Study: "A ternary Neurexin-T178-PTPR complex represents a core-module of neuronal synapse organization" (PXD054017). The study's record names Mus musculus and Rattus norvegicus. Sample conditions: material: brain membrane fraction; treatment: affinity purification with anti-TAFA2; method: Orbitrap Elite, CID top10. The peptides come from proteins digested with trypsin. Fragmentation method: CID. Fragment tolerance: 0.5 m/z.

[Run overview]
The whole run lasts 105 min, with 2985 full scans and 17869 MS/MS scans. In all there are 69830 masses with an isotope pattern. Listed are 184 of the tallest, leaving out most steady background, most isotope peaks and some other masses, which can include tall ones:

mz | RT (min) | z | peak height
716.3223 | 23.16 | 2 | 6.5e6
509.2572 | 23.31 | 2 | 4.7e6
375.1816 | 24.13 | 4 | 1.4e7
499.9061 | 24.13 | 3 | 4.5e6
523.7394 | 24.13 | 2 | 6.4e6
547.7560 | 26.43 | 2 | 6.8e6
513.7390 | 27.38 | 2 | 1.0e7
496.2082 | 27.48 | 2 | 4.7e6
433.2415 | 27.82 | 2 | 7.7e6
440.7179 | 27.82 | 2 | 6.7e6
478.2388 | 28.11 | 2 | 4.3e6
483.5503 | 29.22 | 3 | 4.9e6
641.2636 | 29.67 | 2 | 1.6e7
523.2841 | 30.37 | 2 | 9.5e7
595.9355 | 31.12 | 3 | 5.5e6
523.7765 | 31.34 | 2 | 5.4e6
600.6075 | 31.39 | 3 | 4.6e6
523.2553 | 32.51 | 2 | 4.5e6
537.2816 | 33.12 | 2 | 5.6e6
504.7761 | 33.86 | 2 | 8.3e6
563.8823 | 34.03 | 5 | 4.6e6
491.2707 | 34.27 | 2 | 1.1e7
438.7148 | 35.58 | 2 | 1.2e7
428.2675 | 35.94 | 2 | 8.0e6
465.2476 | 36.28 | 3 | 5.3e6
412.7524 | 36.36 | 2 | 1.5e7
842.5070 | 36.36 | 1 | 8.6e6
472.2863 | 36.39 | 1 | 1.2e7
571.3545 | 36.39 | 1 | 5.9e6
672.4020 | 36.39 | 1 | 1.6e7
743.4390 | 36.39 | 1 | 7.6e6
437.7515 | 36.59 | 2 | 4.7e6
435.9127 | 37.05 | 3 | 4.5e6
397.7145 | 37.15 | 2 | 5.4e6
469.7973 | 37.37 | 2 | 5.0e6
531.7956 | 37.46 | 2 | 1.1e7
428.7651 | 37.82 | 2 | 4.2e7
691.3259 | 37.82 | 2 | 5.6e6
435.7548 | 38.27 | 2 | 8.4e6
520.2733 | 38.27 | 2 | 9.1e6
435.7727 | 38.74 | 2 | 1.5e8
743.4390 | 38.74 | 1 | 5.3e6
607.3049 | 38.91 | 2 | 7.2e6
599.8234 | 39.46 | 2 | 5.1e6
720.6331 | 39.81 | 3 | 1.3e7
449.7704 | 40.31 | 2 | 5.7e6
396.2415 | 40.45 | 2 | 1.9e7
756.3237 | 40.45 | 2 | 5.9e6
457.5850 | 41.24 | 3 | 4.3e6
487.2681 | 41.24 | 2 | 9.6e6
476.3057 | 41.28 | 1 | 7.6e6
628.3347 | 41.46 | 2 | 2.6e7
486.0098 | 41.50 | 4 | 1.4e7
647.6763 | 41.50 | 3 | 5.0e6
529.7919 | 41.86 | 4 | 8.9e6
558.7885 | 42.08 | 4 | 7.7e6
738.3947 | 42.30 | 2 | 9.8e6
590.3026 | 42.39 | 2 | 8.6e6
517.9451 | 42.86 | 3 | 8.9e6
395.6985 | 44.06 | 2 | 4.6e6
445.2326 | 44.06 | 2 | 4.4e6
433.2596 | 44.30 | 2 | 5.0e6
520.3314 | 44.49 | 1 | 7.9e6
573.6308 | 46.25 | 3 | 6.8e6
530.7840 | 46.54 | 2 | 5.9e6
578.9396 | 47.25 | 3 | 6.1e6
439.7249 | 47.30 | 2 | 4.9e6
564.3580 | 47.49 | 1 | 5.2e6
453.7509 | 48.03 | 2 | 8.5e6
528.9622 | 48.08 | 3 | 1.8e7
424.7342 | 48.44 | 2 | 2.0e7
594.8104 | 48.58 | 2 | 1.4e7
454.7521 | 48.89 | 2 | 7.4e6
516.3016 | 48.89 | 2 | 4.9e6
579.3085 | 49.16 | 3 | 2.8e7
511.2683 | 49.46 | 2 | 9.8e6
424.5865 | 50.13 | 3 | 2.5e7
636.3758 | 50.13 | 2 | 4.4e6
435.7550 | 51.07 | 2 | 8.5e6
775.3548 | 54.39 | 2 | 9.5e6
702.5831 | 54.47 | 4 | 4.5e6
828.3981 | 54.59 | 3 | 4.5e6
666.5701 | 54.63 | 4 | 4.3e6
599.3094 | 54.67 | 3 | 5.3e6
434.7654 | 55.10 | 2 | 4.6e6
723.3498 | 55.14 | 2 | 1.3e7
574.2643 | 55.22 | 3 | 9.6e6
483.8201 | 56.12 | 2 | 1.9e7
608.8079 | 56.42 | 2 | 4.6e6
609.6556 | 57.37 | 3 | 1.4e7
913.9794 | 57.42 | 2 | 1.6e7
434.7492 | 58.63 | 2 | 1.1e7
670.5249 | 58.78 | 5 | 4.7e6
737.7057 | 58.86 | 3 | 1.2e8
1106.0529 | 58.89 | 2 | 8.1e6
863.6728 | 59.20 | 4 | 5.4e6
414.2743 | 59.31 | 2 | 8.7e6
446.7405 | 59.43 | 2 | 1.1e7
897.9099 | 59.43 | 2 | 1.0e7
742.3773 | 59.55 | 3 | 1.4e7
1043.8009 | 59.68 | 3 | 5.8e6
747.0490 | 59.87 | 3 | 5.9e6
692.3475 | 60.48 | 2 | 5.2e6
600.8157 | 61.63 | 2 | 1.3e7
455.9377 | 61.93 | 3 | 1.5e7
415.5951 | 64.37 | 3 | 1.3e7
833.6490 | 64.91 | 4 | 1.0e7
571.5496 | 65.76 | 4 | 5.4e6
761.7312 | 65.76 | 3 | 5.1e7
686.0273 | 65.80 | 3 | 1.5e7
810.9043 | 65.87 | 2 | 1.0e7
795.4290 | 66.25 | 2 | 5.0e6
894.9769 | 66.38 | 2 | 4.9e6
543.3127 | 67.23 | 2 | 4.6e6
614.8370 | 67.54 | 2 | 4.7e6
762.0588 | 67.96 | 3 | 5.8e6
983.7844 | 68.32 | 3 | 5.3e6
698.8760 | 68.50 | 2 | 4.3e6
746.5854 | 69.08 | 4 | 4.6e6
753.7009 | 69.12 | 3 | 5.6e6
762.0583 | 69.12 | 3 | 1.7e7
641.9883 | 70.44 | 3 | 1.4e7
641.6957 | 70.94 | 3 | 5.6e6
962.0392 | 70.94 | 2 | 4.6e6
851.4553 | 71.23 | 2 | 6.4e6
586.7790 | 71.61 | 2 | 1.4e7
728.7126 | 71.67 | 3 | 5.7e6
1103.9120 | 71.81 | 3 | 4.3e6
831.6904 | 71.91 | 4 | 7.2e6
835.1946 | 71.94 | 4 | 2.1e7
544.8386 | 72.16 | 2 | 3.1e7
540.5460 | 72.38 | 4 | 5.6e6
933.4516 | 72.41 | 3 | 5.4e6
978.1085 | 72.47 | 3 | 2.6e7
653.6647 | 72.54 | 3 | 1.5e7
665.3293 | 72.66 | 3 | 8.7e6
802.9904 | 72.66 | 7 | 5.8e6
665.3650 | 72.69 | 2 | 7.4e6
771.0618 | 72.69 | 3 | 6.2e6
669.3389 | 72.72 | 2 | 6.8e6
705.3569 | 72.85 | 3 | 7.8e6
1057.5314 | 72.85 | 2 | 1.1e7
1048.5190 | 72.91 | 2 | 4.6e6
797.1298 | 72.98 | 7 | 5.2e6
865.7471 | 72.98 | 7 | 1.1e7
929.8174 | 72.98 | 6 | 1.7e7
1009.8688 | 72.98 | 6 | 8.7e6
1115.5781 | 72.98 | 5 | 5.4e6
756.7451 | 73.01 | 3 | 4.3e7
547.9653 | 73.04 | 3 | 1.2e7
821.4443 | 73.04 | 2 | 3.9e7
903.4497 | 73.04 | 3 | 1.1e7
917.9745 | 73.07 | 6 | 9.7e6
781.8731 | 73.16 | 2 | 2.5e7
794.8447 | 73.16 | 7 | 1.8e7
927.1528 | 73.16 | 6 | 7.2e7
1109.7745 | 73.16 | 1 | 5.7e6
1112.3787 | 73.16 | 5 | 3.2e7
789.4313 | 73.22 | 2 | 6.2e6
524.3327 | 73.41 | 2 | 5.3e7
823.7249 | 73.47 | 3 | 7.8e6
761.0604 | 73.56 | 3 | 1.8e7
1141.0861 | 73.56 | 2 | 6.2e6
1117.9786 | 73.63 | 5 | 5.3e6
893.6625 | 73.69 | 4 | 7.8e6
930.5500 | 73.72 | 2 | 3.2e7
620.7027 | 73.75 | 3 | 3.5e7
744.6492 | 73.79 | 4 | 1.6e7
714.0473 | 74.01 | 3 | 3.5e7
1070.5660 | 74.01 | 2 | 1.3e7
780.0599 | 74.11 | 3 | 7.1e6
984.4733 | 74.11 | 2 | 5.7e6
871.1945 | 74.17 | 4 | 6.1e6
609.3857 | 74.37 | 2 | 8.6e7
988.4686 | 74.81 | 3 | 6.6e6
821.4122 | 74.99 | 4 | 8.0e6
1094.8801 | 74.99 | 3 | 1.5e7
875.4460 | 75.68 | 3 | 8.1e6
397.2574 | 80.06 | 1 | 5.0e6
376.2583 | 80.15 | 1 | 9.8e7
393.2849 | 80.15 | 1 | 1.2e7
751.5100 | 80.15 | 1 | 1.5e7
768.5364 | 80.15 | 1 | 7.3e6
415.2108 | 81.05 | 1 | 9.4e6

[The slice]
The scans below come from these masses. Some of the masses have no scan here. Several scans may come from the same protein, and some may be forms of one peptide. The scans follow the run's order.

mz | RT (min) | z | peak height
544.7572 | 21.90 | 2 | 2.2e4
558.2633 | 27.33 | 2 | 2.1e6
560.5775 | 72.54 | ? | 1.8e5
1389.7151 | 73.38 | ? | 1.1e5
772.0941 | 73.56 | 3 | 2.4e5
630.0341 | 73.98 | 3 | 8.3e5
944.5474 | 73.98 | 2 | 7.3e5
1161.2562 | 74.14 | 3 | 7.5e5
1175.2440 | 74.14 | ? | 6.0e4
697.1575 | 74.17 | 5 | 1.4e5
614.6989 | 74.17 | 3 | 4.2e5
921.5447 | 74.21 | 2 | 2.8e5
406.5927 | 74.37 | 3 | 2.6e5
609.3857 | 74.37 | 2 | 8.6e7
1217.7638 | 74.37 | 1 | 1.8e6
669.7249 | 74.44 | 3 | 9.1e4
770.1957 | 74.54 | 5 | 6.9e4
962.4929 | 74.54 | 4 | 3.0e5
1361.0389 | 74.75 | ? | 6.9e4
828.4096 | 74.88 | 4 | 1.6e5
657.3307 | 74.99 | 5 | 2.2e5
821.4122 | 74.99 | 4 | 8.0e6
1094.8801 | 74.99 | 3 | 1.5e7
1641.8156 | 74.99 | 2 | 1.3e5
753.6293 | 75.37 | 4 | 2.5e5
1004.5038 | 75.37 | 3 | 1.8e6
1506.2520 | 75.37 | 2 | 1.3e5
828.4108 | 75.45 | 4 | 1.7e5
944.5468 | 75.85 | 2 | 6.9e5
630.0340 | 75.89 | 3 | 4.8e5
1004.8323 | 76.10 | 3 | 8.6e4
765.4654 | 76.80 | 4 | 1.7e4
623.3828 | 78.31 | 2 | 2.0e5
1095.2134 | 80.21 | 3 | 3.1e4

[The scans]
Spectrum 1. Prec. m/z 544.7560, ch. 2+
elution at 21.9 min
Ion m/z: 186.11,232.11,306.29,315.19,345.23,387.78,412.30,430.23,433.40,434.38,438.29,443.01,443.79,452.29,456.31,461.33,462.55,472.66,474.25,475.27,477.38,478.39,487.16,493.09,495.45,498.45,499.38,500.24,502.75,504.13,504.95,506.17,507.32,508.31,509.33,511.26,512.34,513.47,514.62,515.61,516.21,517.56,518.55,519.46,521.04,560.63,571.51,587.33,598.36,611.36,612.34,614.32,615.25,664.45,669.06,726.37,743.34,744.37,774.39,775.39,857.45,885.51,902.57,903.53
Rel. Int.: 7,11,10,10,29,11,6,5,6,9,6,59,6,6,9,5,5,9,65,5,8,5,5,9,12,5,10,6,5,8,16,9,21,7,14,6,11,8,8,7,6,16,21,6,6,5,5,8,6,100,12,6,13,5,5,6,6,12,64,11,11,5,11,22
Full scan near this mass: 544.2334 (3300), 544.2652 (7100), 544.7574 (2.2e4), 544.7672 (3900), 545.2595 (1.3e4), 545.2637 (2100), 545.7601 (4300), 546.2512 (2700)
Matched peaks: 232.11 -> y(2); 345.23 -> y(3); 474.25 -> y(4); 611.36 -> y(5); 306.29 -> y(5) 2+; 774.39 -> y(6); 387.78 -> y(6) 2+; 903.53 -> y(7); 452.29 -> y(7) 2+; 186.11 -> b(2); 315.19 -> b(3); 615.25 -> b(5); 744.37 -> b(6); 857.45 -> b(7); 456.31 -> y(4)-H2O; 885.51 -> y(7)-H2O; 726.37 -> b(6)-H2O; 475.27 -> y(4) iso1; 612.34 -> y(5) iso1; 775.39 -> y(6) iso1
Interpretation: GQQ[Deamidated]YHEIGR
Match probability: 85%
Source protein: Sodium-driven chloride bicarbonate exchanger (Slc4a10, Q5DTL9) (or a close relative)

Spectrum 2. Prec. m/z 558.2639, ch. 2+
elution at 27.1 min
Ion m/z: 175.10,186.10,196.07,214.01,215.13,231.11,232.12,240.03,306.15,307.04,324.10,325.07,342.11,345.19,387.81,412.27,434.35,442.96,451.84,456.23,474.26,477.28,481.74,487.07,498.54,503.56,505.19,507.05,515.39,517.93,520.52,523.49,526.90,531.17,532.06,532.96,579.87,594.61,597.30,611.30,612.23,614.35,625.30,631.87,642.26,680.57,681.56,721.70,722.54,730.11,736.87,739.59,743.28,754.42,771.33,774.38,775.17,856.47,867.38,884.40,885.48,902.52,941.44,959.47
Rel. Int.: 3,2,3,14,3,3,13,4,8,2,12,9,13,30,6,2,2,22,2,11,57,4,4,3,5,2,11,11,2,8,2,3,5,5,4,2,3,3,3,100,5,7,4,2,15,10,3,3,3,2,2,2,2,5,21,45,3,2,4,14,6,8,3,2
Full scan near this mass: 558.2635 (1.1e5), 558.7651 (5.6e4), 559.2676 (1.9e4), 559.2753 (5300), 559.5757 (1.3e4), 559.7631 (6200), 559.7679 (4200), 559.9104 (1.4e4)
Against scan 1, this peptide measures about 27.02 Da heavier. Shared peaks include scan 1's y(2), y(3), y(4), y(5), y(5) 2+ and y(6). Moved by the same mass: that scan's b(3) to 342.11, b(5) to 642.26, b(6) to 771.33, b(7) to 884.40.
Matched peaks: 175.10 -> y(1); 232.12 -> y(2); 345.19 -> y(3); 474.26 -> y(4); 611.30 -> y(5); 306.15 -> y(5) 2+; 774.38 -> y(6); 902.52 -> y(7); 214.01 -> b(2); 342.11 -> b(3); 505.19 -> b(4); 642.26 -> b(5); 771.33 -> b(6); 884.40 -> b(7); 941.44 -> b(8); 456.23 -> y(4)-H2O; 196.07 -> b(2)-H2O; 324.10 -> b(3)-H2O; 625.30 -> b(5)-NH3; 867.38 -> b(7)-NH3; 186.10 -> a(2); 743.28 -> a(6); 442.96 -> b(7) 2+ or y(7)-H2O 2+; 612.23 -> y(5) iso1
Interpretation: [Formyl]-GQQYHEIGR
Match probability: 85%
Source protein: Sodium-driven chloride bicarbonate exchanger (Slc4a10, Q5DTL9) (or a close relative)

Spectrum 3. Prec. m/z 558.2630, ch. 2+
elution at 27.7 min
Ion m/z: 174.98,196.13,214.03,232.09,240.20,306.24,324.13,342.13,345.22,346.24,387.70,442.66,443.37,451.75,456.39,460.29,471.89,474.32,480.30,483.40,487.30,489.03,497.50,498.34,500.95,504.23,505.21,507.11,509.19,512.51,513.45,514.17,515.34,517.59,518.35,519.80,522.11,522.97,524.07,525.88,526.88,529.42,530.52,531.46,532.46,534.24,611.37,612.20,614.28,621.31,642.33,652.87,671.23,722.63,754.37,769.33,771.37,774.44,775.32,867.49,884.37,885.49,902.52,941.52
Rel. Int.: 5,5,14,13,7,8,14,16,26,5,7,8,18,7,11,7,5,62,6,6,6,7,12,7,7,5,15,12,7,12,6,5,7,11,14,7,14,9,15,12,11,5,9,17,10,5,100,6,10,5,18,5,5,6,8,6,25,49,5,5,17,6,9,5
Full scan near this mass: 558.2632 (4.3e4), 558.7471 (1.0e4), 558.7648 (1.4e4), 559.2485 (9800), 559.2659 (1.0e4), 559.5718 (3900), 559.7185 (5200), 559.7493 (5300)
The same precursor as scan 2. Shared peaks include that scan's y(1), y(2), y(3), y(4), y(5), y(5) 2+, y(6) and y(7).
Matched peaks: 174.98 -> y(1); 232.09 -> y(2); 345.22 -> y(3); 474.32 -> y(4); 611.37 -> y(5); 306.24 -> y(5) 2+; 774.44 -> y(6); 387.70 -> y(6) 2+; 902.52 -> y(7); 451.75 -> y(7) 2+; 214.03 -> b(2); 342.13 -> b(3); 505.21 -> b(4); 642.33 -> b(5); 771.37 -> b(6); 884.37 -> b(7); 941.52 -> b(8); 196.13 -> b(2)-H2O; 324.13 -> b(3)-H2O; 487.30 -> b(4)-H2O; 754.37 -> b(6)-NH3; 614.28 -> a(5); 612.20 -> y(5) iso1; 775.32 -> y(6) iso1
Interpretation: [Formyl]-GQQYHEIGR
Match probability: 90%
Source protein: Sodium-driven chloride bicarbonate exchanger (Slc4a10, Q5DTL9) (or a close relative)

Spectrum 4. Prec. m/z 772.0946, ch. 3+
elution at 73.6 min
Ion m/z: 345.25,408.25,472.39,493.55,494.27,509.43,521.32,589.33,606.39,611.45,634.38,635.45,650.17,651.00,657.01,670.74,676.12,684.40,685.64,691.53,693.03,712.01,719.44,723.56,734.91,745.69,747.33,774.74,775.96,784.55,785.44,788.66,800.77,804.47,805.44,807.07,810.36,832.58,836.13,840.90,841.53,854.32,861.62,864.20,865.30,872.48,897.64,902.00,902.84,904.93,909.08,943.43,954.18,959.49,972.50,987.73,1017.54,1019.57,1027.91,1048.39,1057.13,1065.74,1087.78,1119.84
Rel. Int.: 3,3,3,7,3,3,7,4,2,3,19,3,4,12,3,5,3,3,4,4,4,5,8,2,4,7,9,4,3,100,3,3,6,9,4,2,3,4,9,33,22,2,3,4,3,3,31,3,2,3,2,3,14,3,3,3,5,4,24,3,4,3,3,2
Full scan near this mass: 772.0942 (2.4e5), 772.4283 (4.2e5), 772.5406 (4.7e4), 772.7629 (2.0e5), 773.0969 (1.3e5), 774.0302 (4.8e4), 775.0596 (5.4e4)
Matched peaks: 345.25 -> y(3); 611.45 -> y(5); 651.00 -> y(11) 2+; 784.55 -> y(14) 2+; 840.90 -> y(15) 2+; 897.64 -> y(16) 2+; 954.18 -> y(17) 2+; 1027.91 -> y(18) 2+; 408.25 -> b(3); 521.32 -> b(4); 634.38 -> b(5); 804.47 -> b(7); 635.45 -> b(5) iso1; 805.44 -> b(7) iso1
Interpretation: FLFILLGPLGK[Formyl]GQQYHEIGR
Match probability: 85%
Source protein: Sodium-driven chloride bicarbonate exchanger (Slc4a10, Q5DTL9)

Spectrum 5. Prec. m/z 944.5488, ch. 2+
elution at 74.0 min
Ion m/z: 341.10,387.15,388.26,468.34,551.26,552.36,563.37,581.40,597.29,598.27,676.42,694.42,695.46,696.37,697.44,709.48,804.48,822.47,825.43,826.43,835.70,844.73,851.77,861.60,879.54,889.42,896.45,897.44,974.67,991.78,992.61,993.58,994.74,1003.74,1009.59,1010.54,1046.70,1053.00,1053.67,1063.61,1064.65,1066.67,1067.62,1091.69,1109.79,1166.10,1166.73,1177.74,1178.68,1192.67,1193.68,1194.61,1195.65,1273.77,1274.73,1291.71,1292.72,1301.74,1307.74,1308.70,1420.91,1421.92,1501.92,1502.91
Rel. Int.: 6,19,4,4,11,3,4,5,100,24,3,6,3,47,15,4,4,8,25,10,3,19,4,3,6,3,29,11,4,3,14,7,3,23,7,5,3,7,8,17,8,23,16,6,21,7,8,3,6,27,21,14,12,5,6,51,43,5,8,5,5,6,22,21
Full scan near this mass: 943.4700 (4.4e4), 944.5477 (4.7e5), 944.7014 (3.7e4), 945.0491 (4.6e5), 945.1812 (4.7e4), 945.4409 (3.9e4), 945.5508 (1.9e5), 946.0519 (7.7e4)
Matched peaks: 387.15 -> y(3); 597.29 -> y(5); 696.37 -> y(6); 825.43 -> y(7); 896.45 -> y(8); 1009.59 -> y(9); 1066.67 -> y(10); 1194.61 -> y(11); 1307.74 -> y(12); 1420.91 -> y(13); 844.73 -> y(16) 2+; 468.34 -> b(5); 581.40 -> b(6); 694.42 -> b(7); 822.47 -> b(8); 879.54 -> b(9); 992.61 -> b(10); 1063.61 -> b(11); 1192.67 -> b(12); 1291.71 -> b(13); 1501.92 -> b(15); 563.37 -> b(6)-H2O; 676.42 -> b(7)-H2O; 804.48 -> b(8)-H2O; 861.60 -> b(9)-H2O; 974.67 -> b(10)-H2O; 1046.70 -> b(11)-NH3; 1273.77 -> b(13)-H2O; 1274.73 -> b(13)-NH3; 341.10 -> a(4); 388.26 -> y(3) iso1; 598.27 -> y(5) iso1; 695.46 -> b(7) iso1; 697.44 -> y(6) iso1; 826.43 -> y(7) iso1; 897.44 -> y(8) iso1; 993.58 -> b(10) iso1; 1010.54 -> y(9) iso1; 1064.65 -> b(11) iso1; 1067.62 -> y(10) iso1; 1193.68 -> b(12) iso1; 1195.65 -> y(11) iso1; 1292.72 -> b(13) iso1; 1308.70 -> y(12) iso1; 1502.91 -> b(15) iso1
Interpretation: LSPAVLLQGLAEVPIPS[Formyl]R
Match probability: 85%
Source protein: Sodium-driven chloride bicarbonate exchanger (Slc4a10, Q5DTL9)

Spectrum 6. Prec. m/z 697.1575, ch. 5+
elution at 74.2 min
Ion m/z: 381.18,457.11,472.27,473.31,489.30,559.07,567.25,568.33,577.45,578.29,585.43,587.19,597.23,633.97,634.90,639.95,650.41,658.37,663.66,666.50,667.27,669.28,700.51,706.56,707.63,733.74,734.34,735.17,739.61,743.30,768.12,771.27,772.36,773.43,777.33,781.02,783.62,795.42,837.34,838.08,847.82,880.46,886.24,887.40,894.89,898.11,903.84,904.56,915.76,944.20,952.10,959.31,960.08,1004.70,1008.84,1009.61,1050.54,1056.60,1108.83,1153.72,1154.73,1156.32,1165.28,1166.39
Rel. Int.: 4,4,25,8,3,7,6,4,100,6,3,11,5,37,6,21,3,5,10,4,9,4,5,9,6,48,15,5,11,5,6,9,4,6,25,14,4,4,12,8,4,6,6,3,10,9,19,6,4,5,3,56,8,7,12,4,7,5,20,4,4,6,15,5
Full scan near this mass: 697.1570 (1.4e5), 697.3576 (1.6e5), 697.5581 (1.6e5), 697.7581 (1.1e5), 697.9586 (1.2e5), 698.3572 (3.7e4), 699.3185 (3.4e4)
Matched peaks: 472.27 -> y(4); 587.19 -> y(5); 773.43 -> y(6); 959.31 -> y(8); 577.45 -> y(10) 2+; 733.74 -> y(13) 2+; 781.02 -> b(14) 2+; 837.34 -> b(15) 2+; 894.89 -> b(16) 2+; 639.95 -> b(17) 3+; 1008.84 -> b(18) 2+; 706.56 -> b(19) 3+; 1108.83 -> b(20) 2+; 739.61 -> b(20) 3+; 1165.28 -> b(21) 2+; 777.33 -> b(21) 3+; 903.84 -> b(25) 3+; 567.25 -> b(5)-H2O; 795.42 -> b(7)-H2O; 473.31 -> y(4) iso1
Interpretation: AKDRNDLVSGIDEFLDQVTVLPPGEWDPSIR
Match probability: 99%
Source protein: Sodium-driven chloride bicarbonate exchanger (Slc4a10, Q5DTL9)

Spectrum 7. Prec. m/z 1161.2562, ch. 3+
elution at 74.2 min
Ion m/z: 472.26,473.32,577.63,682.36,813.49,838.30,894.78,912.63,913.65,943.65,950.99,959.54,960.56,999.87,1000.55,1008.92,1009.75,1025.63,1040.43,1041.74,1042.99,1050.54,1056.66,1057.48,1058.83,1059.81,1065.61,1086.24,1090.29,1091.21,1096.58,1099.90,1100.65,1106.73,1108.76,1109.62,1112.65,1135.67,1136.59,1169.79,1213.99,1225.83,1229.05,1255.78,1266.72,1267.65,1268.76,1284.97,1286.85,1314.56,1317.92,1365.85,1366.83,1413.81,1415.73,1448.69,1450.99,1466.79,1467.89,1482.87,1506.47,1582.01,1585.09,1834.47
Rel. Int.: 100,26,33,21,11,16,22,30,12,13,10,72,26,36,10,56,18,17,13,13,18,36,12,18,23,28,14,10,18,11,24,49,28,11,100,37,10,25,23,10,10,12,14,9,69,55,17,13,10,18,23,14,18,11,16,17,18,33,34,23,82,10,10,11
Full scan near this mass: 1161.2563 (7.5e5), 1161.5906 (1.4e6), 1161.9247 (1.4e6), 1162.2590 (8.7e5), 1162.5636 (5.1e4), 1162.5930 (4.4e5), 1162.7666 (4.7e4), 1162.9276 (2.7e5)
The same neutral mass as scan 6, at another charge and at about the same time. Shared peaks include that scan's b(18) 2+, b(20) 2+, y(4), y(8) and y(10) 2+.
Matched peaks: 472.26 -> y(4); 959.54 -> y(8); 577.63 -> y(10) 2+; 1266.72 -> y(11); 1365.85 -> y(12); 1466.79 -> y(13); 1099.90 -> y(19) 2+; 1506.47 -> y(27) 2+; 813.49 -> b(7); 912.63 -> b(8); 1169.79 -> b(11); 1413.81 -> b(13); 1008.92 -> b(18) 2+; 1108.76 -> b(20) 2+; 1135.67 -> y(10)-H2O; 682.36 -> b(6)-H2O; 1056.66 -> y(9) or b(10); 1213.99 -> b(22) 2+ or y(21) 2+; 1448.69 -> b(26) 2+ or y(13)-H2O; 473.32 -> y(4) iso1; 913.65 -> b(8) iso1; 960.56 -> y(8) iso1; 1267.65 -> y(11) iso1; 1467.89 -> y(13) iso1
Interpretation: AKDRNDLVSGIDEFLDQVTVLPPGEWDPSIR
Match probability: 99%
Source protein: Sodium-driven chloride bicarbonate exchanger (Slc4a10, Q5DTL9)

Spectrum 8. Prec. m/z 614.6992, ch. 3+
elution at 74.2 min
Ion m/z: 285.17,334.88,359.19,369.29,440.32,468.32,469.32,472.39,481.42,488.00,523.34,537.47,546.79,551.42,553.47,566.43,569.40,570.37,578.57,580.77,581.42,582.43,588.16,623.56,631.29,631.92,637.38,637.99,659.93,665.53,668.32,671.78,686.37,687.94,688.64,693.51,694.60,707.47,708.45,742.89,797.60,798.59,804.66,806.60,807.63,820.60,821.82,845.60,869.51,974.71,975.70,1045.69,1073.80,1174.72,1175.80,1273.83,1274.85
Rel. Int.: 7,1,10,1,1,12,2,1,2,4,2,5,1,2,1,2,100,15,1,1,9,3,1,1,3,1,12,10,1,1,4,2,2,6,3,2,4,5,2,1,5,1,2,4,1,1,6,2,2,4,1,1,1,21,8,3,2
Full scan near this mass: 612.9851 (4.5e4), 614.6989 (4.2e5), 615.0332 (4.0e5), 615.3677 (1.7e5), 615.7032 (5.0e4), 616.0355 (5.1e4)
Matched peaks: none
Interpretation: no reliable match

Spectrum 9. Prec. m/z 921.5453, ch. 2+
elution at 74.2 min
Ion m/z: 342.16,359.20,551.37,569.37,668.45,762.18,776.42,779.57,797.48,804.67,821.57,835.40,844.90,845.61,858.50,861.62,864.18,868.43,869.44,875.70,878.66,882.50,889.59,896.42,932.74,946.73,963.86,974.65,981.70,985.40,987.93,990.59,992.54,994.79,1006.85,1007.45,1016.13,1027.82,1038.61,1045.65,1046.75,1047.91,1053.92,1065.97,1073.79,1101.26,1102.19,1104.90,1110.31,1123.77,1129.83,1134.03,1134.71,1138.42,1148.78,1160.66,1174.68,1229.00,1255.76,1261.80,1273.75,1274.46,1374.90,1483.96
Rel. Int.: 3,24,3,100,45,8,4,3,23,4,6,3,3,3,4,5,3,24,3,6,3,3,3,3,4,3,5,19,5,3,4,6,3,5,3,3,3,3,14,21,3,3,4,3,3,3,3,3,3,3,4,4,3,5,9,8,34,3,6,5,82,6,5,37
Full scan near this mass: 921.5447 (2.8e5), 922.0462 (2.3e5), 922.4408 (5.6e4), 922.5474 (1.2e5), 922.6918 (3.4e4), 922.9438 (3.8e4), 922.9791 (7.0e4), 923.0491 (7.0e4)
Matched peaks: none
Interpretation: unknown

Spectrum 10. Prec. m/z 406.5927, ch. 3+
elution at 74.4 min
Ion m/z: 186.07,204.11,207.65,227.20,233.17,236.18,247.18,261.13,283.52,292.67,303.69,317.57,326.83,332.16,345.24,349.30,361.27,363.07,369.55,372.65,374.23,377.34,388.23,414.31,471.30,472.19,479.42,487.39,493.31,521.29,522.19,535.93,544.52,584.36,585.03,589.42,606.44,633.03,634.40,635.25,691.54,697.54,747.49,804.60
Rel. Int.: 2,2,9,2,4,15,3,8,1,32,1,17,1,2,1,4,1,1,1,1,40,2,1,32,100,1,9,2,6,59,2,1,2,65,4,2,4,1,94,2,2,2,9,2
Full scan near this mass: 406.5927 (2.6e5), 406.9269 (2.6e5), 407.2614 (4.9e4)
Against scan 4, this peptide measures about 1096.51 Da lighter. The peaks in common include scan 4's b(4) and b(5). Shifted by that mass, divided by the ion's charge: scan 4's y(14) 2+ to 236.18 (y(5) 2+ here), y(15) 2+ to 292.67 (y(6) 2+ here), y(16) 2+ to 349.30 (y(7) 2+ here), y(18) 2+ to 479.42 (y(9) 2+ here).
Matched peaks: 204.11 -> y(2); 414.31 -> y(4); 207.65 -> y(4) 2+; 471.30 -> y(5); 236.18 -> y(5) 2+; 584.36 -> y(6); 292.67 -> y(6) 2+; 349.30 -> y(7) 2+; 479.42 -> y(9) 2+; 261.13 -> b(2); 521.29 -> b(4); 634.40 -> b(5); 317.57 -> b(5) 2+; 747.49 -> b(6); 374.23 -> b(6) 2+; 227.20 -> y(5)-H2O 2+; 233.17 -> a(2); 493.31 -> a(4); 606.44 -> a(5); 472.19 -> y(5) iso1; 522.19 -> b(4) iso1; 635.25 -> b(5) iso1
Interpretation: FLFILLGPLGK
Match probability: 99%
Source protein: Sodium-driven chloride bicarbonate exchanger (Slc4a10, Q5DTL9)

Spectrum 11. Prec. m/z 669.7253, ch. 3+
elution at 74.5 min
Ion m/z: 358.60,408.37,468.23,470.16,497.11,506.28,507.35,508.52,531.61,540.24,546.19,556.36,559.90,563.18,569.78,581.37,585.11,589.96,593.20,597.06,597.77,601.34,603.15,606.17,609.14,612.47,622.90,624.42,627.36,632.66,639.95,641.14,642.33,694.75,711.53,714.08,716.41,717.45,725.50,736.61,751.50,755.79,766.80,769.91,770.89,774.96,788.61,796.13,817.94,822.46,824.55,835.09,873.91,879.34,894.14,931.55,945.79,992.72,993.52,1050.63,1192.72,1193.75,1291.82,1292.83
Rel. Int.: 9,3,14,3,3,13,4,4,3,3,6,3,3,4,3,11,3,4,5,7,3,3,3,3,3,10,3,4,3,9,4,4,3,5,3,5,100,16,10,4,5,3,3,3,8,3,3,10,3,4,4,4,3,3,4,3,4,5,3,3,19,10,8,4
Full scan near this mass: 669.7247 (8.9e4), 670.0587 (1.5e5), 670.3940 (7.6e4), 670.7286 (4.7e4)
Relative to scan 5, the neutral mass is about 119.07 Da heavier. Recurring here: that scan's b(5), b(6), b(8), b(10), b(12) and b(13). Moved by the same mass: that scan's y(3) to 506.28 (y(4) here), y(5) to 716.41 (y(6) here).
Matched peaks: 506.28 -> y(4); 716.41 -> y(6); 358.60 -> y(6) 2+; 714.08 -> y(13) 2+; 468.23 -> b(5); 581.37 -> b(6); 822.46 -> b(8); 992.72 -> b(10); 1192.72 -> b(12); 1291.82 -> b(13); 751.50 -> b(15) 2+; 601.34 -> y(5)-H2O; 507.35 -> y(4) iso1; 717.45 -> y(6) iso1; 993.52 -> b(10) iso1; 1193.75 -> b(12) iso1; 1292.83 -> b(13) iso1
Interpretation: LSPAVLLQGLAEVPIPSRF
Match probability: 99%
Source protein: Sodium-driven chloride bicarbonate exchanger (Slc4a10, Q5DTL9)

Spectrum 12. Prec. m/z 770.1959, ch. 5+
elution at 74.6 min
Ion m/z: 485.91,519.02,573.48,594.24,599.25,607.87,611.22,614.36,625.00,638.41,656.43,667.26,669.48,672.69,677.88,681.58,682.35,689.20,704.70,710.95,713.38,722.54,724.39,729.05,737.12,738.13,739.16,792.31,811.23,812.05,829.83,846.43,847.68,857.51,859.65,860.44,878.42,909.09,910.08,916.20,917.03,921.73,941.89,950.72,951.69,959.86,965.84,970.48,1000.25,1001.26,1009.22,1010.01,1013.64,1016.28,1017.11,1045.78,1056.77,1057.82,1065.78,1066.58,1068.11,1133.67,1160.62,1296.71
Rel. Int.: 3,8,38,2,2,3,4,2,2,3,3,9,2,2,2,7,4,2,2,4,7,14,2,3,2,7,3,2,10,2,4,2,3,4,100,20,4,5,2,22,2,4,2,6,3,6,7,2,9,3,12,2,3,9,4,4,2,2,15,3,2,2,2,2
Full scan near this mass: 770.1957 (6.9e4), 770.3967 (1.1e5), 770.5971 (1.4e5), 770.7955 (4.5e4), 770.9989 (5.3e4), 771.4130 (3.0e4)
Matched peaks: 519.02 -> y(9) 2+; 811.23 -> y(14) 2+; 916.20 -> y(16) 2+; 1016.28 -> y(18) 2+; 614.36 -> b(5); 713.38 -> b(6); 857.51 -> b(8); 970.48 -> b(9); 1009.22 -> b(18) 2+; 722.54 -> y(6)-NH3; 1000.25 -> b(18)-H2O 2+; 859.65 -> b(15) 2+ or y(15) 2+; 1065.78 -> y(19) 2+ or b(19) 2+
Interpretation: DRNDLVSGIDEFLDQVTVLPPGEWDPSIRIEPPK
Match probability: 99%
Source protein: Sodium-driven chloride bicarbonate exchanger (Slc4a10, Q5DTL9)

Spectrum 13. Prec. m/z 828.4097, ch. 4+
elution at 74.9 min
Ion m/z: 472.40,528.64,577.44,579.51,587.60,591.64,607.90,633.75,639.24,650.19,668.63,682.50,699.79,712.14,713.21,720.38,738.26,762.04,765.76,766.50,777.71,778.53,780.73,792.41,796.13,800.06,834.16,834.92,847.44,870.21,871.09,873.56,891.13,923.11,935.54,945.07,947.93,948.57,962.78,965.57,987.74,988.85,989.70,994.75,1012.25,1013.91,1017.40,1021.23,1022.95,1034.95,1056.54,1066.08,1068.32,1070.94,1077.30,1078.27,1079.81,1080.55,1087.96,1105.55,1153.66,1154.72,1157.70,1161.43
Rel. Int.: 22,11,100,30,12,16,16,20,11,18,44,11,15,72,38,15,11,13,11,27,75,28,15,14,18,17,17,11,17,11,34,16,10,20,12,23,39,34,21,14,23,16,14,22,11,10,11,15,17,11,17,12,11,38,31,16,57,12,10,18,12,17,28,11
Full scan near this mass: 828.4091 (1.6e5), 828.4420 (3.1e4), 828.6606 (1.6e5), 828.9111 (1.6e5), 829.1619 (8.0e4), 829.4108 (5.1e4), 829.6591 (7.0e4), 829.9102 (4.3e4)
Matched peaks: 472.40 -> y(4); 1056.54 -> y(9); 1153.66 -> y(10); 577.44 -> y(10) 2+; 847.44 -> y(15) 2+; 1034.95 -> y(18) 2+; 873.56 -> b(15) 2+; 923.11 -> b(16) 2+; 1022.95 -> b(18) 2+; 1079.81 -> b(19) 2+
Interpretation: [Formyl]-DRNDLVSGIDEFLDQVTVLPPGEWDPSIR
Match probability: 15%
Lower-ranked matches: DRNDLVS[Formyl]GIDEFLDQVTVLPPGEWDPSIR [15%]
These differ only in where the modification sits.
Source protein: Sodium-driven chloride bicarbonate exchanger (Slc4a10, Q5DTL9), if the peptide is right

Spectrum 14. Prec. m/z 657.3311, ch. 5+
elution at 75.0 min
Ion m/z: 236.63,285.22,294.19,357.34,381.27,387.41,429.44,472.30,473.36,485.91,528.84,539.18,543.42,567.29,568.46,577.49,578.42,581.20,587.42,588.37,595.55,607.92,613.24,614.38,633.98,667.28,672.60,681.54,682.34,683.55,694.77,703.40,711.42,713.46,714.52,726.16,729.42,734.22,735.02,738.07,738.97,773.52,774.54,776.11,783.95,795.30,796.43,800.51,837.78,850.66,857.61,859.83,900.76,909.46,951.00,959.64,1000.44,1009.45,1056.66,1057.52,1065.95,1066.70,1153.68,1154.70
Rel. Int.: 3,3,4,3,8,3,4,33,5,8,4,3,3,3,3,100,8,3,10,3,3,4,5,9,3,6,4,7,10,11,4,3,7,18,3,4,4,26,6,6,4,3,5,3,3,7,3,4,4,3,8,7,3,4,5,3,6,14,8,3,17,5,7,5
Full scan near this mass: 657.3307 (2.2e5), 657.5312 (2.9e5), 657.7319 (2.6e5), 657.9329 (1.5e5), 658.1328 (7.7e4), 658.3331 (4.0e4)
Relative to scan 7, this peptide measures about 199.13 Da lighter. Recurring here: scan 7's y(4) and y(10) 2+. Moved by the same mass, divided by the ion's charge: that scan's b(7) to 614.38 (b(5) here), b(8) to 713.46 (b(6) here), b(20) 2+ to 1009.45 (b(18) 2+ here).
Matched peaks: 472.30 -> y(4); 587.42 -> y(5); 773.52 -> y(6); 1153.68 -> y(10); 577.49 -> y(10) 2+; 683.55 -> y(12) 2+; 734.22 -> y(13) 2+; 614.38 -> b(5); 713.46 -> b(6); 800.51 -> b(7); 857.61 -> b(8); 607.92 -> b(11) 2+; 1009.45 -> b(18) 2+; 1065.95 -> b(19) 2+; 1056.66 -> y(9) or b(19)-H2O 2+; 473.36 -> y(4) iso1; 588.37 -> y(5) iso1; 714.52 -> b(6) iso1; 1154.70 -> y(10) iso1
Interpretation: DRNDLVSGIDEFLDQVTVLPPGEWDPSIR
Match probability: 99%
Source protein: Sodium-driven chloride bicarbonate exchanger (Slc4a10, Q5DTL9)

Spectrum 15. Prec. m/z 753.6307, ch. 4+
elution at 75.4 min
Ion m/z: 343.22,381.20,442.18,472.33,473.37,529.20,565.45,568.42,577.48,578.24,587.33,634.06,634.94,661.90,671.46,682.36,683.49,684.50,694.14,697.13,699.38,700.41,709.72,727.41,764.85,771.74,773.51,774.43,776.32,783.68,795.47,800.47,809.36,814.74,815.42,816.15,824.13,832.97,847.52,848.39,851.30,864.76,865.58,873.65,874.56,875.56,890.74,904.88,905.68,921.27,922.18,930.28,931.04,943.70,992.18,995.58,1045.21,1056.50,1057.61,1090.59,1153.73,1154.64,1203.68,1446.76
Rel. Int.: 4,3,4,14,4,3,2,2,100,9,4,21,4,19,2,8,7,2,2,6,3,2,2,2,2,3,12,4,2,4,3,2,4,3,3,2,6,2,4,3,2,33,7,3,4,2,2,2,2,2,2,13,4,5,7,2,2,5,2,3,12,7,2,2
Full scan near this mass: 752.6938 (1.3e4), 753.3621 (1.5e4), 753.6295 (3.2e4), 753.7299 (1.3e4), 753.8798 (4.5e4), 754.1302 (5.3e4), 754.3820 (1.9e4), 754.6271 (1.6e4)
Relative to scan 14, this peptide measures about 271.13 Da lighter. The peaks in common include scan 14's y(4), y(5), y(10) and y(10) 2+. Moved by the same mass, divided by the ion's charge: scan 14's b(5) to 343.22 (b(3) here), b(6) to 442.18 (b(4) here), b(18) 2+ to 873.65 (b(16) 2+ here), b(19) 2+ to 930.28 (b(17) 2+ here).
Matched peaks: 472.33 -> y(4); 587.33 -> y(5); 1056.50 -> y(9); 1153.73 -> y(10); 577.48 -> y(10) 2+; 634.06 -> y(11) 2+; 783.68 -> y(14) 2+; 847.52 -> y(15) 2+; 343.22 -> b(3); 442.18 -> b(4); 699.38 -> b(7); 1090.59 -> b(10); 1203.68 -> b(11); 1446.76 -> b(13); 824.13 -> b(15) 2+; 873.65 -> b(16) 2+; 930.28 -> b(17) 2+; 682.36 -> b(7)-NH3; 864.76 -> b(16)-H2O 2+; 773.51 -> y(6) or b(14) 2+; 473.37 -> y(4) iso1; 1057.61 -> y(9) iso1; 1154.64 -> y(10) iso1
Interpretation: NDLVSGIDEFLDQVTVLPPGEWDPSIR
Match probability: 99%
Source protein: Sodium-driven chloride bicarbonate exchanger (Slc4a10, Q5DTL9)

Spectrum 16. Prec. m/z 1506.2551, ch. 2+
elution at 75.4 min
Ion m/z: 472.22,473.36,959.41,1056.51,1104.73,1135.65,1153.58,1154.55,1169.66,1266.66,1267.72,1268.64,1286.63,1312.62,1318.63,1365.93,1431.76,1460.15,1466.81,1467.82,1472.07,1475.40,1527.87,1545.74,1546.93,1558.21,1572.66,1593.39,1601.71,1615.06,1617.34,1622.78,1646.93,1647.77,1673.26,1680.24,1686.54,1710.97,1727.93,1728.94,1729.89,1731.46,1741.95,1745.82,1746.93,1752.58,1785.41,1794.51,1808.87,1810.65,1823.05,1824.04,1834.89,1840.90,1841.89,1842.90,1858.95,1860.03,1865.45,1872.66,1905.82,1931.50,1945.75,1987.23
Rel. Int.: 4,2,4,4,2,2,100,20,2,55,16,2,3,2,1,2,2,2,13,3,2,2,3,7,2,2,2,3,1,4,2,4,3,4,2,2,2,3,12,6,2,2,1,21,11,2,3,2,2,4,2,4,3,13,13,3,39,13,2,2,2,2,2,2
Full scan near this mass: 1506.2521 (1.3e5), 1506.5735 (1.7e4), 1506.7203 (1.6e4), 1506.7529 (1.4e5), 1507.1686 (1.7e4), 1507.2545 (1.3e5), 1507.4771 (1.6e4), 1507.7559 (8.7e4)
The same neutral mass as scan 15, at another charge and at about the same time. Recurring here: scan 15's y(4), y(9) and y(10).
Matched peaks: 472.22 -> y(4); 959.41 -> y(8); 1056.51 -> y(9); 1153.58 -> y(10); 1266.66 -> y(11); 1466.81 -> y(13); 1808.87 -> y(16); 1318.63 -> b(12); 1545.74 -> b(14); 1646.93 -> b(15); 1745.82 -> b(16); 1858.95 -> b(17); 1527.87 -> b(14)-H2O; 1727.93 -> b(16)-H2O; 1840.90 -> b(17)-H2O; 473.36 -> y(4) iso1; 1154.55 -> y(10) iso1; 1267.72 -> y(11) iso1; 1467.82 -> y(13) iso1; 1546.93 -> b(14) iso1; 1647.77 -> b(15) iso1; 1746.93 -> b(16) iso1; 1860.03 -> b(17) iso1
Interpretation: NDLVSGIDEFLDQVTVLPPGEWDPSIR
Match probability: 90%
Source protein: Sodium-driven chloride bicarbonate exchanger (Slc4a10, Q5DTL9)

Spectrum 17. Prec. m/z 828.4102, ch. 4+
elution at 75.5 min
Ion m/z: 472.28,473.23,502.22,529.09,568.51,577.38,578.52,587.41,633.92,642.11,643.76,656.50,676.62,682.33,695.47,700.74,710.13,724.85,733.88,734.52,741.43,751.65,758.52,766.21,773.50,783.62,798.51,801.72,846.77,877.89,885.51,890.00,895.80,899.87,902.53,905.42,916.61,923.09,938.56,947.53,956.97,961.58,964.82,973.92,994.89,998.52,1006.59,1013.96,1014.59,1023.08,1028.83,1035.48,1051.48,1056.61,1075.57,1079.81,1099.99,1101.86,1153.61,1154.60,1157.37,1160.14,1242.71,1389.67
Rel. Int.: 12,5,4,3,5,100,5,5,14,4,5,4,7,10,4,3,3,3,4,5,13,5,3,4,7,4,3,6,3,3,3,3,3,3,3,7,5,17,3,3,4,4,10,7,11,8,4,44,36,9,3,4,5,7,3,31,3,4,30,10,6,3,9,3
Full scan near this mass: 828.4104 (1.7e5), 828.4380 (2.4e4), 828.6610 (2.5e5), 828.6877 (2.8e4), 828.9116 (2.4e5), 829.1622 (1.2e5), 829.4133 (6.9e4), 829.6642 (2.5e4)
Compared with scan 14, this peptide measures about 27.99 Da heavier. Shared peaks include scan 14's y(4), y(5), y(6), y(10) and y(10) 2+. Moved by the same mass, divided by the ion's charge: scan 14's b(6) to 741.43, b(18) 2+ to 1023.08, b(19) 2+ to 1079.81.
Matched peaks: 472.28 -> y(4); 587.41 -> y(5); 773.50 -> y(6); 902.53 -> y(7); 1056.61 -> y(9); 1153.61 -> y(10); 577.38 -> y(10) 2+; 633.92 -> y(11) 2+; 783.62 -> y(14) 2+; 961.58 -> y(17) 2+; 1157.37 -> y(20) 2+; 741.43 -> b(6); 998.52 -> b(9); 1389.67 -> b(12); 923.09 -> b(16) 2+; 1023.08 -> b(18) 2+; 1079.81 -> b(19) 2+; 964.82 -> b(17)-H2O 2+; 1013.96 -> b(18)-H2O 2+; 473.23 -> y(4) iso1; 1154.60 -> y(10) iso1
Interpretation: [Formyl]-DRNDLVSGIDEFLDQVTVLPPGEWDPSIR
Match probability: 70%
Source protein: Sodium-driven chloride bicarbonate exchanger (Slc4a10, Q5DTL9), if the peptide is right

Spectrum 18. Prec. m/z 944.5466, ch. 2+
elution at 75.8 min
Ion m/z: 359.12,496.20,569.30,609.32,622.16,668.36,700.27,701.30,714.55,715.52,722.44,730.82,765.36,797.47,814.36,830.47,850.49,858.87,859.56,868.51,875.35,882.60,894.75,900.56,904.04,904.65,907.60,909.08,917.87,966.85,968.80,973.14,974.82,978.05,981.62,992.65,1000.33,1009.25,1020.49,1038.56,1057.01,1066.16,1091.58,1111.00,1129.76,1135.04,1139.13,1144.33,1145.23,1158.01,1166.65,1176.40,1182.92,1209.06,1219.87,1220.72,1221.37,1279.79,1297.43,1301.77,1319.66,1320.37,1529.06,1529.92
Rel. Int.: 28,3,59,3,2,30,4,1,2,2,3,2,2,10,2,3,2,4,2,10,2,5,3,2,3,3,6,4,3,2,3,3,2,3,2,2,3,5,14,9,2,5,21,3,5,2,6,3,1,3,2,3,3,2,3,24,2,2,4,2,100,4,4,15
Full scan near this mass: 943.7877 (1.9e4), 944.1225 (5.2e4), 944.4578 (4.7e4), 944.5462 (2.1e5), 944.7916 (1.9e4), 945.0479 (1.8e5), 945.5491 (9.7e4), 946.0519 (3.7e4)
Matched peaks: 359.12 -> y(3); 569.30 -> y(5); 668.36 -> y(6); 797.47 -> y(7); 868.51 -> y(8); 1038.56 -> y(10); 1166.65 -> y(11); 1279.79 -> y(12); 830.47 -> y(16) 2+; 496.20 -> b(5); 609.32 -> b(6); 722.44 -> b(7); 907.60 -> b(9); 1020.49 -> b(10); 1091.58 -> b(11); 1220.72 -> b(12); 1319.66 -> b(13); 1529.92 -> b(15); 992.65 -> a(10)
Interpretation: [Formyl]-LSPAVLLQGLAEVPIPSR
Match probability: 90%
Source protein: Sodium-driven chloride bicarbonate exchanger (Slc4a10, Q5DTL9)

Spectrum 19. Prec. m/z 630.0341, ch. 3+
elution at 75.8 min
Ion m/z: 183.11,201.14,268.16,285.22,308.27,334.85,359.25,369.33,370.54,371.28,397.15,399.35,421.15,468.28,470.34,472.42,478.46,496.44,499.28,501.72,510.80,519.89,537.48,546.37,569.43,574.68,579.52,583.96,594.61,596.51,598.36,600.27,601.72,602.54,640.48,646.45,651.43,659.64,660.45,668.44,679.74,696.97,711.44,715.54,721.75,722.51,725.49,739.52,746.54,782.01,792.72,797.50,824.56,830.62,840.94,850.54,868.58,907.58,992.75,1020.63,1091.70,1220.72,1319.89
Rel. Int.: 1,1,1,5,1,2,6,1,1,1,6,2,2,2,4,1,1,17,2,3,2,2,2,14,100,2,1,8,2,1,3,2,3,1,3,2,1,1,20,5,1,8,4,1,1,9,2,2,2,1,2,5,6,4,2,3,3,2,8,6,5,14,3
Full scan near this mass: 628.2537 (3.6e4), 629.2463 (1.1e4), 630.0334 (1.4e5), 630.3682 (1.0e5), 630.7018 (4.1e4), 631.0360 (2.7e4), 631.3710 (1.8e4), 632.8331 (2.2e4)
The same neutral mass as scan 18, in a different charge state and at about the same time. Recurring here: that scan's b(12), b(13), y(3), y(5), y(6), y(7), y(8) and y(16) 2+.
Matched peaks: 359.25 -> y(3); 569.43 -> y(5); 285.22 -> y(5) 2+; 668.44 -> y(6); 797.50 -> y(7); 399.35 -> y(7) 2+; 868.58 -> y(8); 583.96 -> y(11) 2+; 640.48 -> y(12) 2+; 696.97 -> y(13) 2+; 746.54 -> y(14) 2+; 830.62 -> y(16) 2+; 397.15 -> b(4); 496.44 -> b(5); 722.51 -> b(7); 907.58 -> b(9); 1020.63 -> b(10); 1091.70 -> b(11); 546.37 -> b(11) 2+; 1220.72 -> b(12); 1319.89 -> b(13); 660.45 -> b(13) 2+
Interpretation: [Formyl]-LSPAVLLQGLAEVPIPSR
Match probability: 80%
Lower-ranked matches: LS[Formyl]PAVLLQGLAEVPIPSR [5%]
These differ only in where the modification sits.
Source protein: Sodium-driven chloride bicarbonate exchanger (Slc4a10, Q5DTL9)

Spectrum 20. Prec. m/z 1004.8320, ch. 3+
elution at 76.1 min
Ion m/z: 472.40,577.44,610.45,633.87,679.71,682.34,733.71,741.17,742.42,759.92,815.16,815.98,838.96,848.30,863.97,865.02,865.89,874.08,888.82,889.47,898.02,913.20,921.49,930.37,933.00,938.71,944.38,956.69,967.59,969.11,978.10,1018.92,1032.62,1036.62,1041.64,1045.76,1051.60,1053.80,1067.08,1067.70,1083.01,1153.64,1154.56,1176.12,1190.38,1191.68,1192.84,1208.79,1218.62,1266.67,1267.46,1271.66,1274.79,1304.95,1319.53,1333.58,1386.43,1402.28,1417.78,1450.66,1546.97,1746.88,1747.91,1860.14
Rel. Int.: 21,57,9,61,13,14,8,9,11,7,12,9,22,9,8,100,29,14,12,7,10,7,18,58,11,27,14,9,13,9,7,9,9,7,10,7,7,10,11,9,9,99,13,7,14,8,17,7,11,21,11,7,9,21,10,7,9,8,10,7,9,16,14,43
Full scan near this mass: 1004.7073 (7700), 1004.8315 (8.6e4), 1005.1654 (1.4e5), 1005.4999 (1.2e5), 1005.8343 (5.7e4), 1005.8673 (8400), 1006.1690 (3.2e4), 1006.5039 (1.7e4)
Against scan 16, the neutral mass is about 0.98 Da heavier. Recurring here: that scan's y(4), y(10) and y(11).
Matched peaks: 472.40 -> y(4); 1153.64 -> y(10); 577.44 -> y(10) 2+; 1266.67 -> y(11); 633.87 -> y(11) 2+; 944.38 -> b(9); 1746.88 -> b(16); 874.08 -> b(16) 2+; 1860.14 -> b(17); 930.37 -> b(17) 2+; 682.34 -> b(7)-H2O; 865.02 -> b(16)-H2O 2+; 921.49 -> b(17)-H2O 2+; 1319.53 -> b(12) or b(24) 2+; 1154.56 -> y(10) iso1; 1747.91 -> b(16) iso1
Interpretation: N[Deamidated]DLVSGIDEFLDQVTVLPPGEWDPSIR
Match probability: 85%
Source protein: Sodium-driven chloride bicarbonate exchanger (Slc4a10, Q5DTL9)

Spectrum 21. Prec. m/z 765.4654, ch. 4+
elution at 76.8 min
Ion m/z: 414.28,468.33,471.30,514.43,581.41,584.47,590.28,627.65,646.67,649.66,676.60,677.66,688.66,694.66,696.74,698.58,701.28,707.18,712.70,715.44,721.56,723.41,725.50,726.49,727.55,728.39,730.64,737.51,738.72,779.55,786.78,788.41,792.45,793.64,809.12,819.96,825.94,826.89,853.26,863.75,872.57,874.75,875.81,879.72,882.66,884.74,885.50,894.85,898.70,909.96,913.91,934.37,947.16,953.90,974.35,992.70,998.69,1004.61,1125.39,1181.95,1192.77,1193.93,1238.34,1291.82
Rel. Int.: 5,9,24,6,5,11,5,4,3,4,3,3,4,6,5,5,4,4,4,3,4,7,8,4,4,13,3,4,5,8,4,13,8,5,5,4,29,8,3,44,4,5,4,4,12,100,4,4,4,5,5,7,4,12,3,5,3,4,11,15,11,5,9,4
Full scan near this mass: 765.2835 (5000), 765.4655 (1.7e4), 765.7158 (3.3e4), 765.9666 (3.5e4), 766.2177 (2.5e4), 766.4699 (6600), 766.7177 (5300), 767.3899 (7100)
Relative to scan 11, this peptide measures about 1051.68 Da heavier. Recurring here: scan 11's b(5), b(6), b(10), b(12) and b(13). Shifted by that mass, divided by the ion's charge: scan 11's y(6) 2+ to 884.74 (y(16) 2+ here).
Matched peaks: 414.28 -> y(4); 471.30 -> y(5); 584.47 -> y(6); 779.55 -> y(14) 2+; 884.74 -> y(16) 2+; 998.69 -> y(18) 2+; 953.90 -> y(27) 3+; 468.33 -> b(5); 581.41 -> b(6); 694.66 -> b(7); 879.72 -> b(9); 992.70 -> b(10); 1192.77 -> b(12); 1291.82 -> b(13); 1125.39 -> b(21) 2+; 1181.95 -> b(22) 2+; 1238.34 -> b(23) 2+; 676.60 -> b(7)-H2O; 1193.93 -> b(12) iso1
Interpretation: LSPAVLLQGLAEVPIPSRFLFILLGPLGK
Match probability: 99%
Source protein: Sodium-driven chloride bicarbonate exchanger (Slc4a10, Q5DTL9)

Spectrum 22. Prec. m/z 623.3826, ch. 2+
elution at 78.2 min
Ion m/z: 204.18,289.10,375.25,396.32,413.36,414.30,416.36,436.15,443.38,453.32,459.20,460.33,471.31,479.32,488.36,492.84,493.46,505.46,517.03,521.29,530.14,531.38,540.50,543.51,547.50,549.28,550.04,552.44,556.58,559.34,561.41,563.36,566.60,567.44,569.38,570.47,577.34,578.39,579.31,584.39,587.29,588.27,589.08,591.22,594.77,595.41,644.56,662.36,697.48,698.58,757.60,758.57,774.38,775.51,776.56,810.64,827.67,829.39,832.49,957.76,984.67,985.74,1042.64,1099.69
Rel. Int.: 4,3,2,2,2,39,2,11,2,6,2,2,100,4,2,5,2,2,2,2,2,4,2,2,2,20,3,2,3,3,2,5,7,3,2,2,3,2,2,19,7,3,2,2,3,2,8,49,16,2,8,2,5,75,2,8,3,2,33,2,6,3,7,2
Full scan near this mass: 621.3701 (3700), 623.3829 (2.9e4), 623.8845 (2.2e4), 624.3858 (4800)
Relative to scan 10, this peptide measures about 27.99 Da heavier. Recurring here: that scan's y(2), y(4), y(5), y(6) and y(9) 2+. Moved by the same mass: that scan's b(2) to 289.10, b(4) to 549.28, b(5) to 662.36, b(6) to 775.51.
Matched peaks: 204.18 -> y(2); 414.30 -> y(4); 471.31 -> y(5); 584.39 -> y(6); 697.48 -> y(7); 810.64 -> y(8); 957.76 -> y(9); 479.32 -> y(9) 2+; 289.10 -> b(2); 436.15 -> b(3); 549.28 -> b(4); 662.36 -> b(5); 775.51 -> b(6); 832.49 -> b(7); 1042.64 -> b(9); 1099.69 -> b(10); 396.32 -> y(4)-H2O; 453.32 -> y(5)-H2O; 531.38 -> b(4)-H2O; 757.60 -> b(6)-H2O; 521.29 -> a(4); 698.58 -> y(7) iso1; 758.57 -> b(6)-H2O iso1; 776.56 -> b(6) iso1
Interpretation: [Formyl]-FLFILLGPLGK
Match probability: 90%
Source protein: Sodium-driven chloride bicarbonate exchanger (Slc4a10, Q5DTL9)

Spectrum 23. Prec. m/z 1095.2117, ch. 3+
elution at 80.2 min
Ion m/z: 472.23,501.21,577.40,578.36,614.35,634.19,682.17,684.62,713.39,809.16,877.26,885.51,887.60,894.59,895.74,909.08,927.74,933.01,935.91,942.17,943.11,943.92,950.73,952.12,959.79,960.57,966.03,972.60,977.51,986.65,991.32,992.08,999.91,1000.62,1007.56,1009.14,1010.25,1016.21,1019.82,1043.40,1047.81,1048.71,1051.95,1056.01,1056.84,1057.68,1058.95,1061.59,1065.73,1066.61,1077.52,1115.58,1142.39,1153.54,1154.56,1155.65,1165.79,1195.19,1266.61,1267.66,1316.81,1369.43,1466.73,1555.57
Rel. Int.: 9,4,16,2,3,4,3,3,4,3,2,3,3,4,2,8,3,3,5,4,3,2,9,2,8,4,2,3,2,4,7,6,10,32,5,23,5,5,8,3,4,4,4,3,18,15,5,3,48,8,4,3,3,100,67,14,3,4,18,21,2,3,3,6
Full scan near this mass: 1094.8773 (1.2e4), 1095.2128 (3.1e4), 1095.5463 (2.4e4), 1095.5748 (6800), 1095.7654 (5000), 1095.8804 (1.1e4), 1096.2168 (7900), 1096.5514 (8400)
Matched peaks: 472.23 -> y(4); 1153.54 -> y(10); 577.40 -> y(10) 2+; 1266.61 -> y(11); 1466.73 -> y(13); 501.21 -> b(4); 614.35 -> b(5); 713.39 -> b(6); 909.08 -> b(16) 2+; 959.79 -> b(17) 2+; 1009.14 -> b(18) 2+; 1065.73 -> b(19) 2+; 950.73 -> b(17)-H2O 2+; 999.91 -> b(18)-H2O 2+; 1056.84 -> y(28) 3+ or b(19)-H2O 2+; 1154.56 -> y(10) iso1
Interpretation: DRNDLVSGIDEFLDQVTVLPPGEWDPSIR picked at isotope +1
Match probability: 85%
Source protein: Sodium-driven chloride bicarbonate exchanger (Slc4a10, Q5DTL9)

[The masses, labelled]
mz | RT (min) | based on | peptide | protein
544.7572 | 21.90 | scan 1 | GQQ[Deamidated]YHEIGR | Slc4a10 (or a close relative)
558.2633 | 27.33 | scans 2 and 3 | [Formyl]-GQQYHEIGR | Slc4a10 (or a close relative)
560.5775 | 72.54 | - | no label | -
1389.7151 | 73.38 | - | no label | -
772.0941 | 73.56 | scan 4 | FLFILLGPLGK[Formyl]GQQYHEIGR | Slc4a10
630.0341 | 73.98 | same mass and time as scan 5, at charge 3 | LSPAVLLQGLAEVPIPS[Formyl]R | Slc4a10
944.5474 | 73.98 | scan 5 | LSPAVLLQGLAEVPIPS[Formyl]R | Slc4a10
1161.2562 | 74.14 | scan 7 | AKDRNDLVSGIDEFLDQVTVLPPGEWDPSIR | Slc4a10
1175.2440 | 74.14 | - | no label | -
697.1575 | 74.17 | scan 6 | AKDRNDLVSGIDEFLDQVTVLPPGEWDPSIR | Slc4a10
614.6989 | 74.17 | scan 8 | no label | -
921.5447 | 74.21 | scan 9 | no label | -
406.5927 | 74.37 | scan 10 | FLFILLGPLGK | Slc4a10
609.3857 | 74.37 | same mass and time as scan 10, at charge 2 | FLFILLGPLGK | Slc4a10
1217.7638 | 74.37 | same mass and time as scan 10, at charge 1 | FLFILLGPLGK | Slc4a10
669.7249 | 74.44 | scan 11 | LSPAVLLQGLAEVPIPSRF | Slc4a10
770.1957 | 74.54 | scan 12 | DRNDLVSGIDEFLDQVTVLPPGEWDPSIRIEPPK | Slc4a10
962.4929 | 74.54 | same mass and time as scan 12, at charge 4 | DRNDLVSGIDEFLDQVTVLPPGEWDPSIRIEPPK | Slc4a10
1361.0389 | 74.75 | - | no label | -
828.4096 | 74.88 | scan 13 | [Formyl]-DRNDLVSGIDEFLDQVTVLPPGEWDPSIR (only a guess) | Slc4a10, if the peptide is right
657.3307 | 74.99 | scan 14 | DRNDLVSGIDEFLDQVTVLPPGEWDPSIR | Slc4a10
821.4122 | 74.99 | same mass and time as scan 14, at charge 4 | DRNDLVSGIDEFLDQVTVLPPGEWDPSIR | Slc4a10
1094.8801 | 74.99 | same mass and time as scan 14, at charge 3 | DRNDLVSGIDEFLDQVTVLPPGEWDPSIR | Slc4a10
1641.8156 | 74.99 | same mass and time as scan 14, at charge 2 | DRNDLVSGIDEFLDQVTVLPPGEWDPSIR | Slc4a10
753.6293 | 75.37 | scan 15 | NDLVSGIDEFLDQVTVLPPGEWDPSIR | Slc4a10
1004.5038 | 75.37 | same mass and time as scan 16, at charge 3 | NDLVSGIDEFLDQVTVLPPGEWDPSIR | Slc4a10
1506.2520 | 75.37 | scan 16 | NDLVSGIDEFLDQVTVLPPGEWDPSIR | Slc4a10
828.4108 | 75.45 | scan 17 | [Formyl]-DRNDLVSGIDEFLDQVTVLPPGEWDPSIR (uncertain) | Slc4a10, if the peptide is right
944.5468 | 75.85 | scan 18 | [Formyl]-LSPAVLLQGLAEVPIPSR | Slc4a10
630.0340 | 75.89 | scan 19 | [Formyl]-LSPAVLLQGLAEVPIPSR (site uncertain) | Slc4a10
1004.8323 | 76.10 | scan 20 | N[Deamidated]DLVSGIDEFLDQVTVLPPGEWDPSIR | Slc4a10
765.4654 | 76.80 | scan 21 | LSPAVLLQGLAEVPIPSRFLFILLGPLGK | Slc4a10
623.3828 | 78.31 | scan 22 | [Formyl]-FLFILLGPLGK | Slc4a10
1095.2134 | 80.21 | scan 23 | DRNDLVSGIDEFLDQVTVLPPGEWDPSIR picked at isotope +1 | Slc4a10

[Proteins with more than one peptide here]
- Scans 1, 2, 3, 4, 5, 6, 7, 10, 11, 12, 14, 15, 16, 18, 19, 20, 21, 22 and 23: 10 peptides of Sodium-driven chloride bicarbonate exchanger (Slc4a10, Q5DTL9). These scans cover residues 352-389 and 407-442 of its 1118 residues. 1 of the peptides could also come from a close relative. Scans 13 and 17 may belong here too.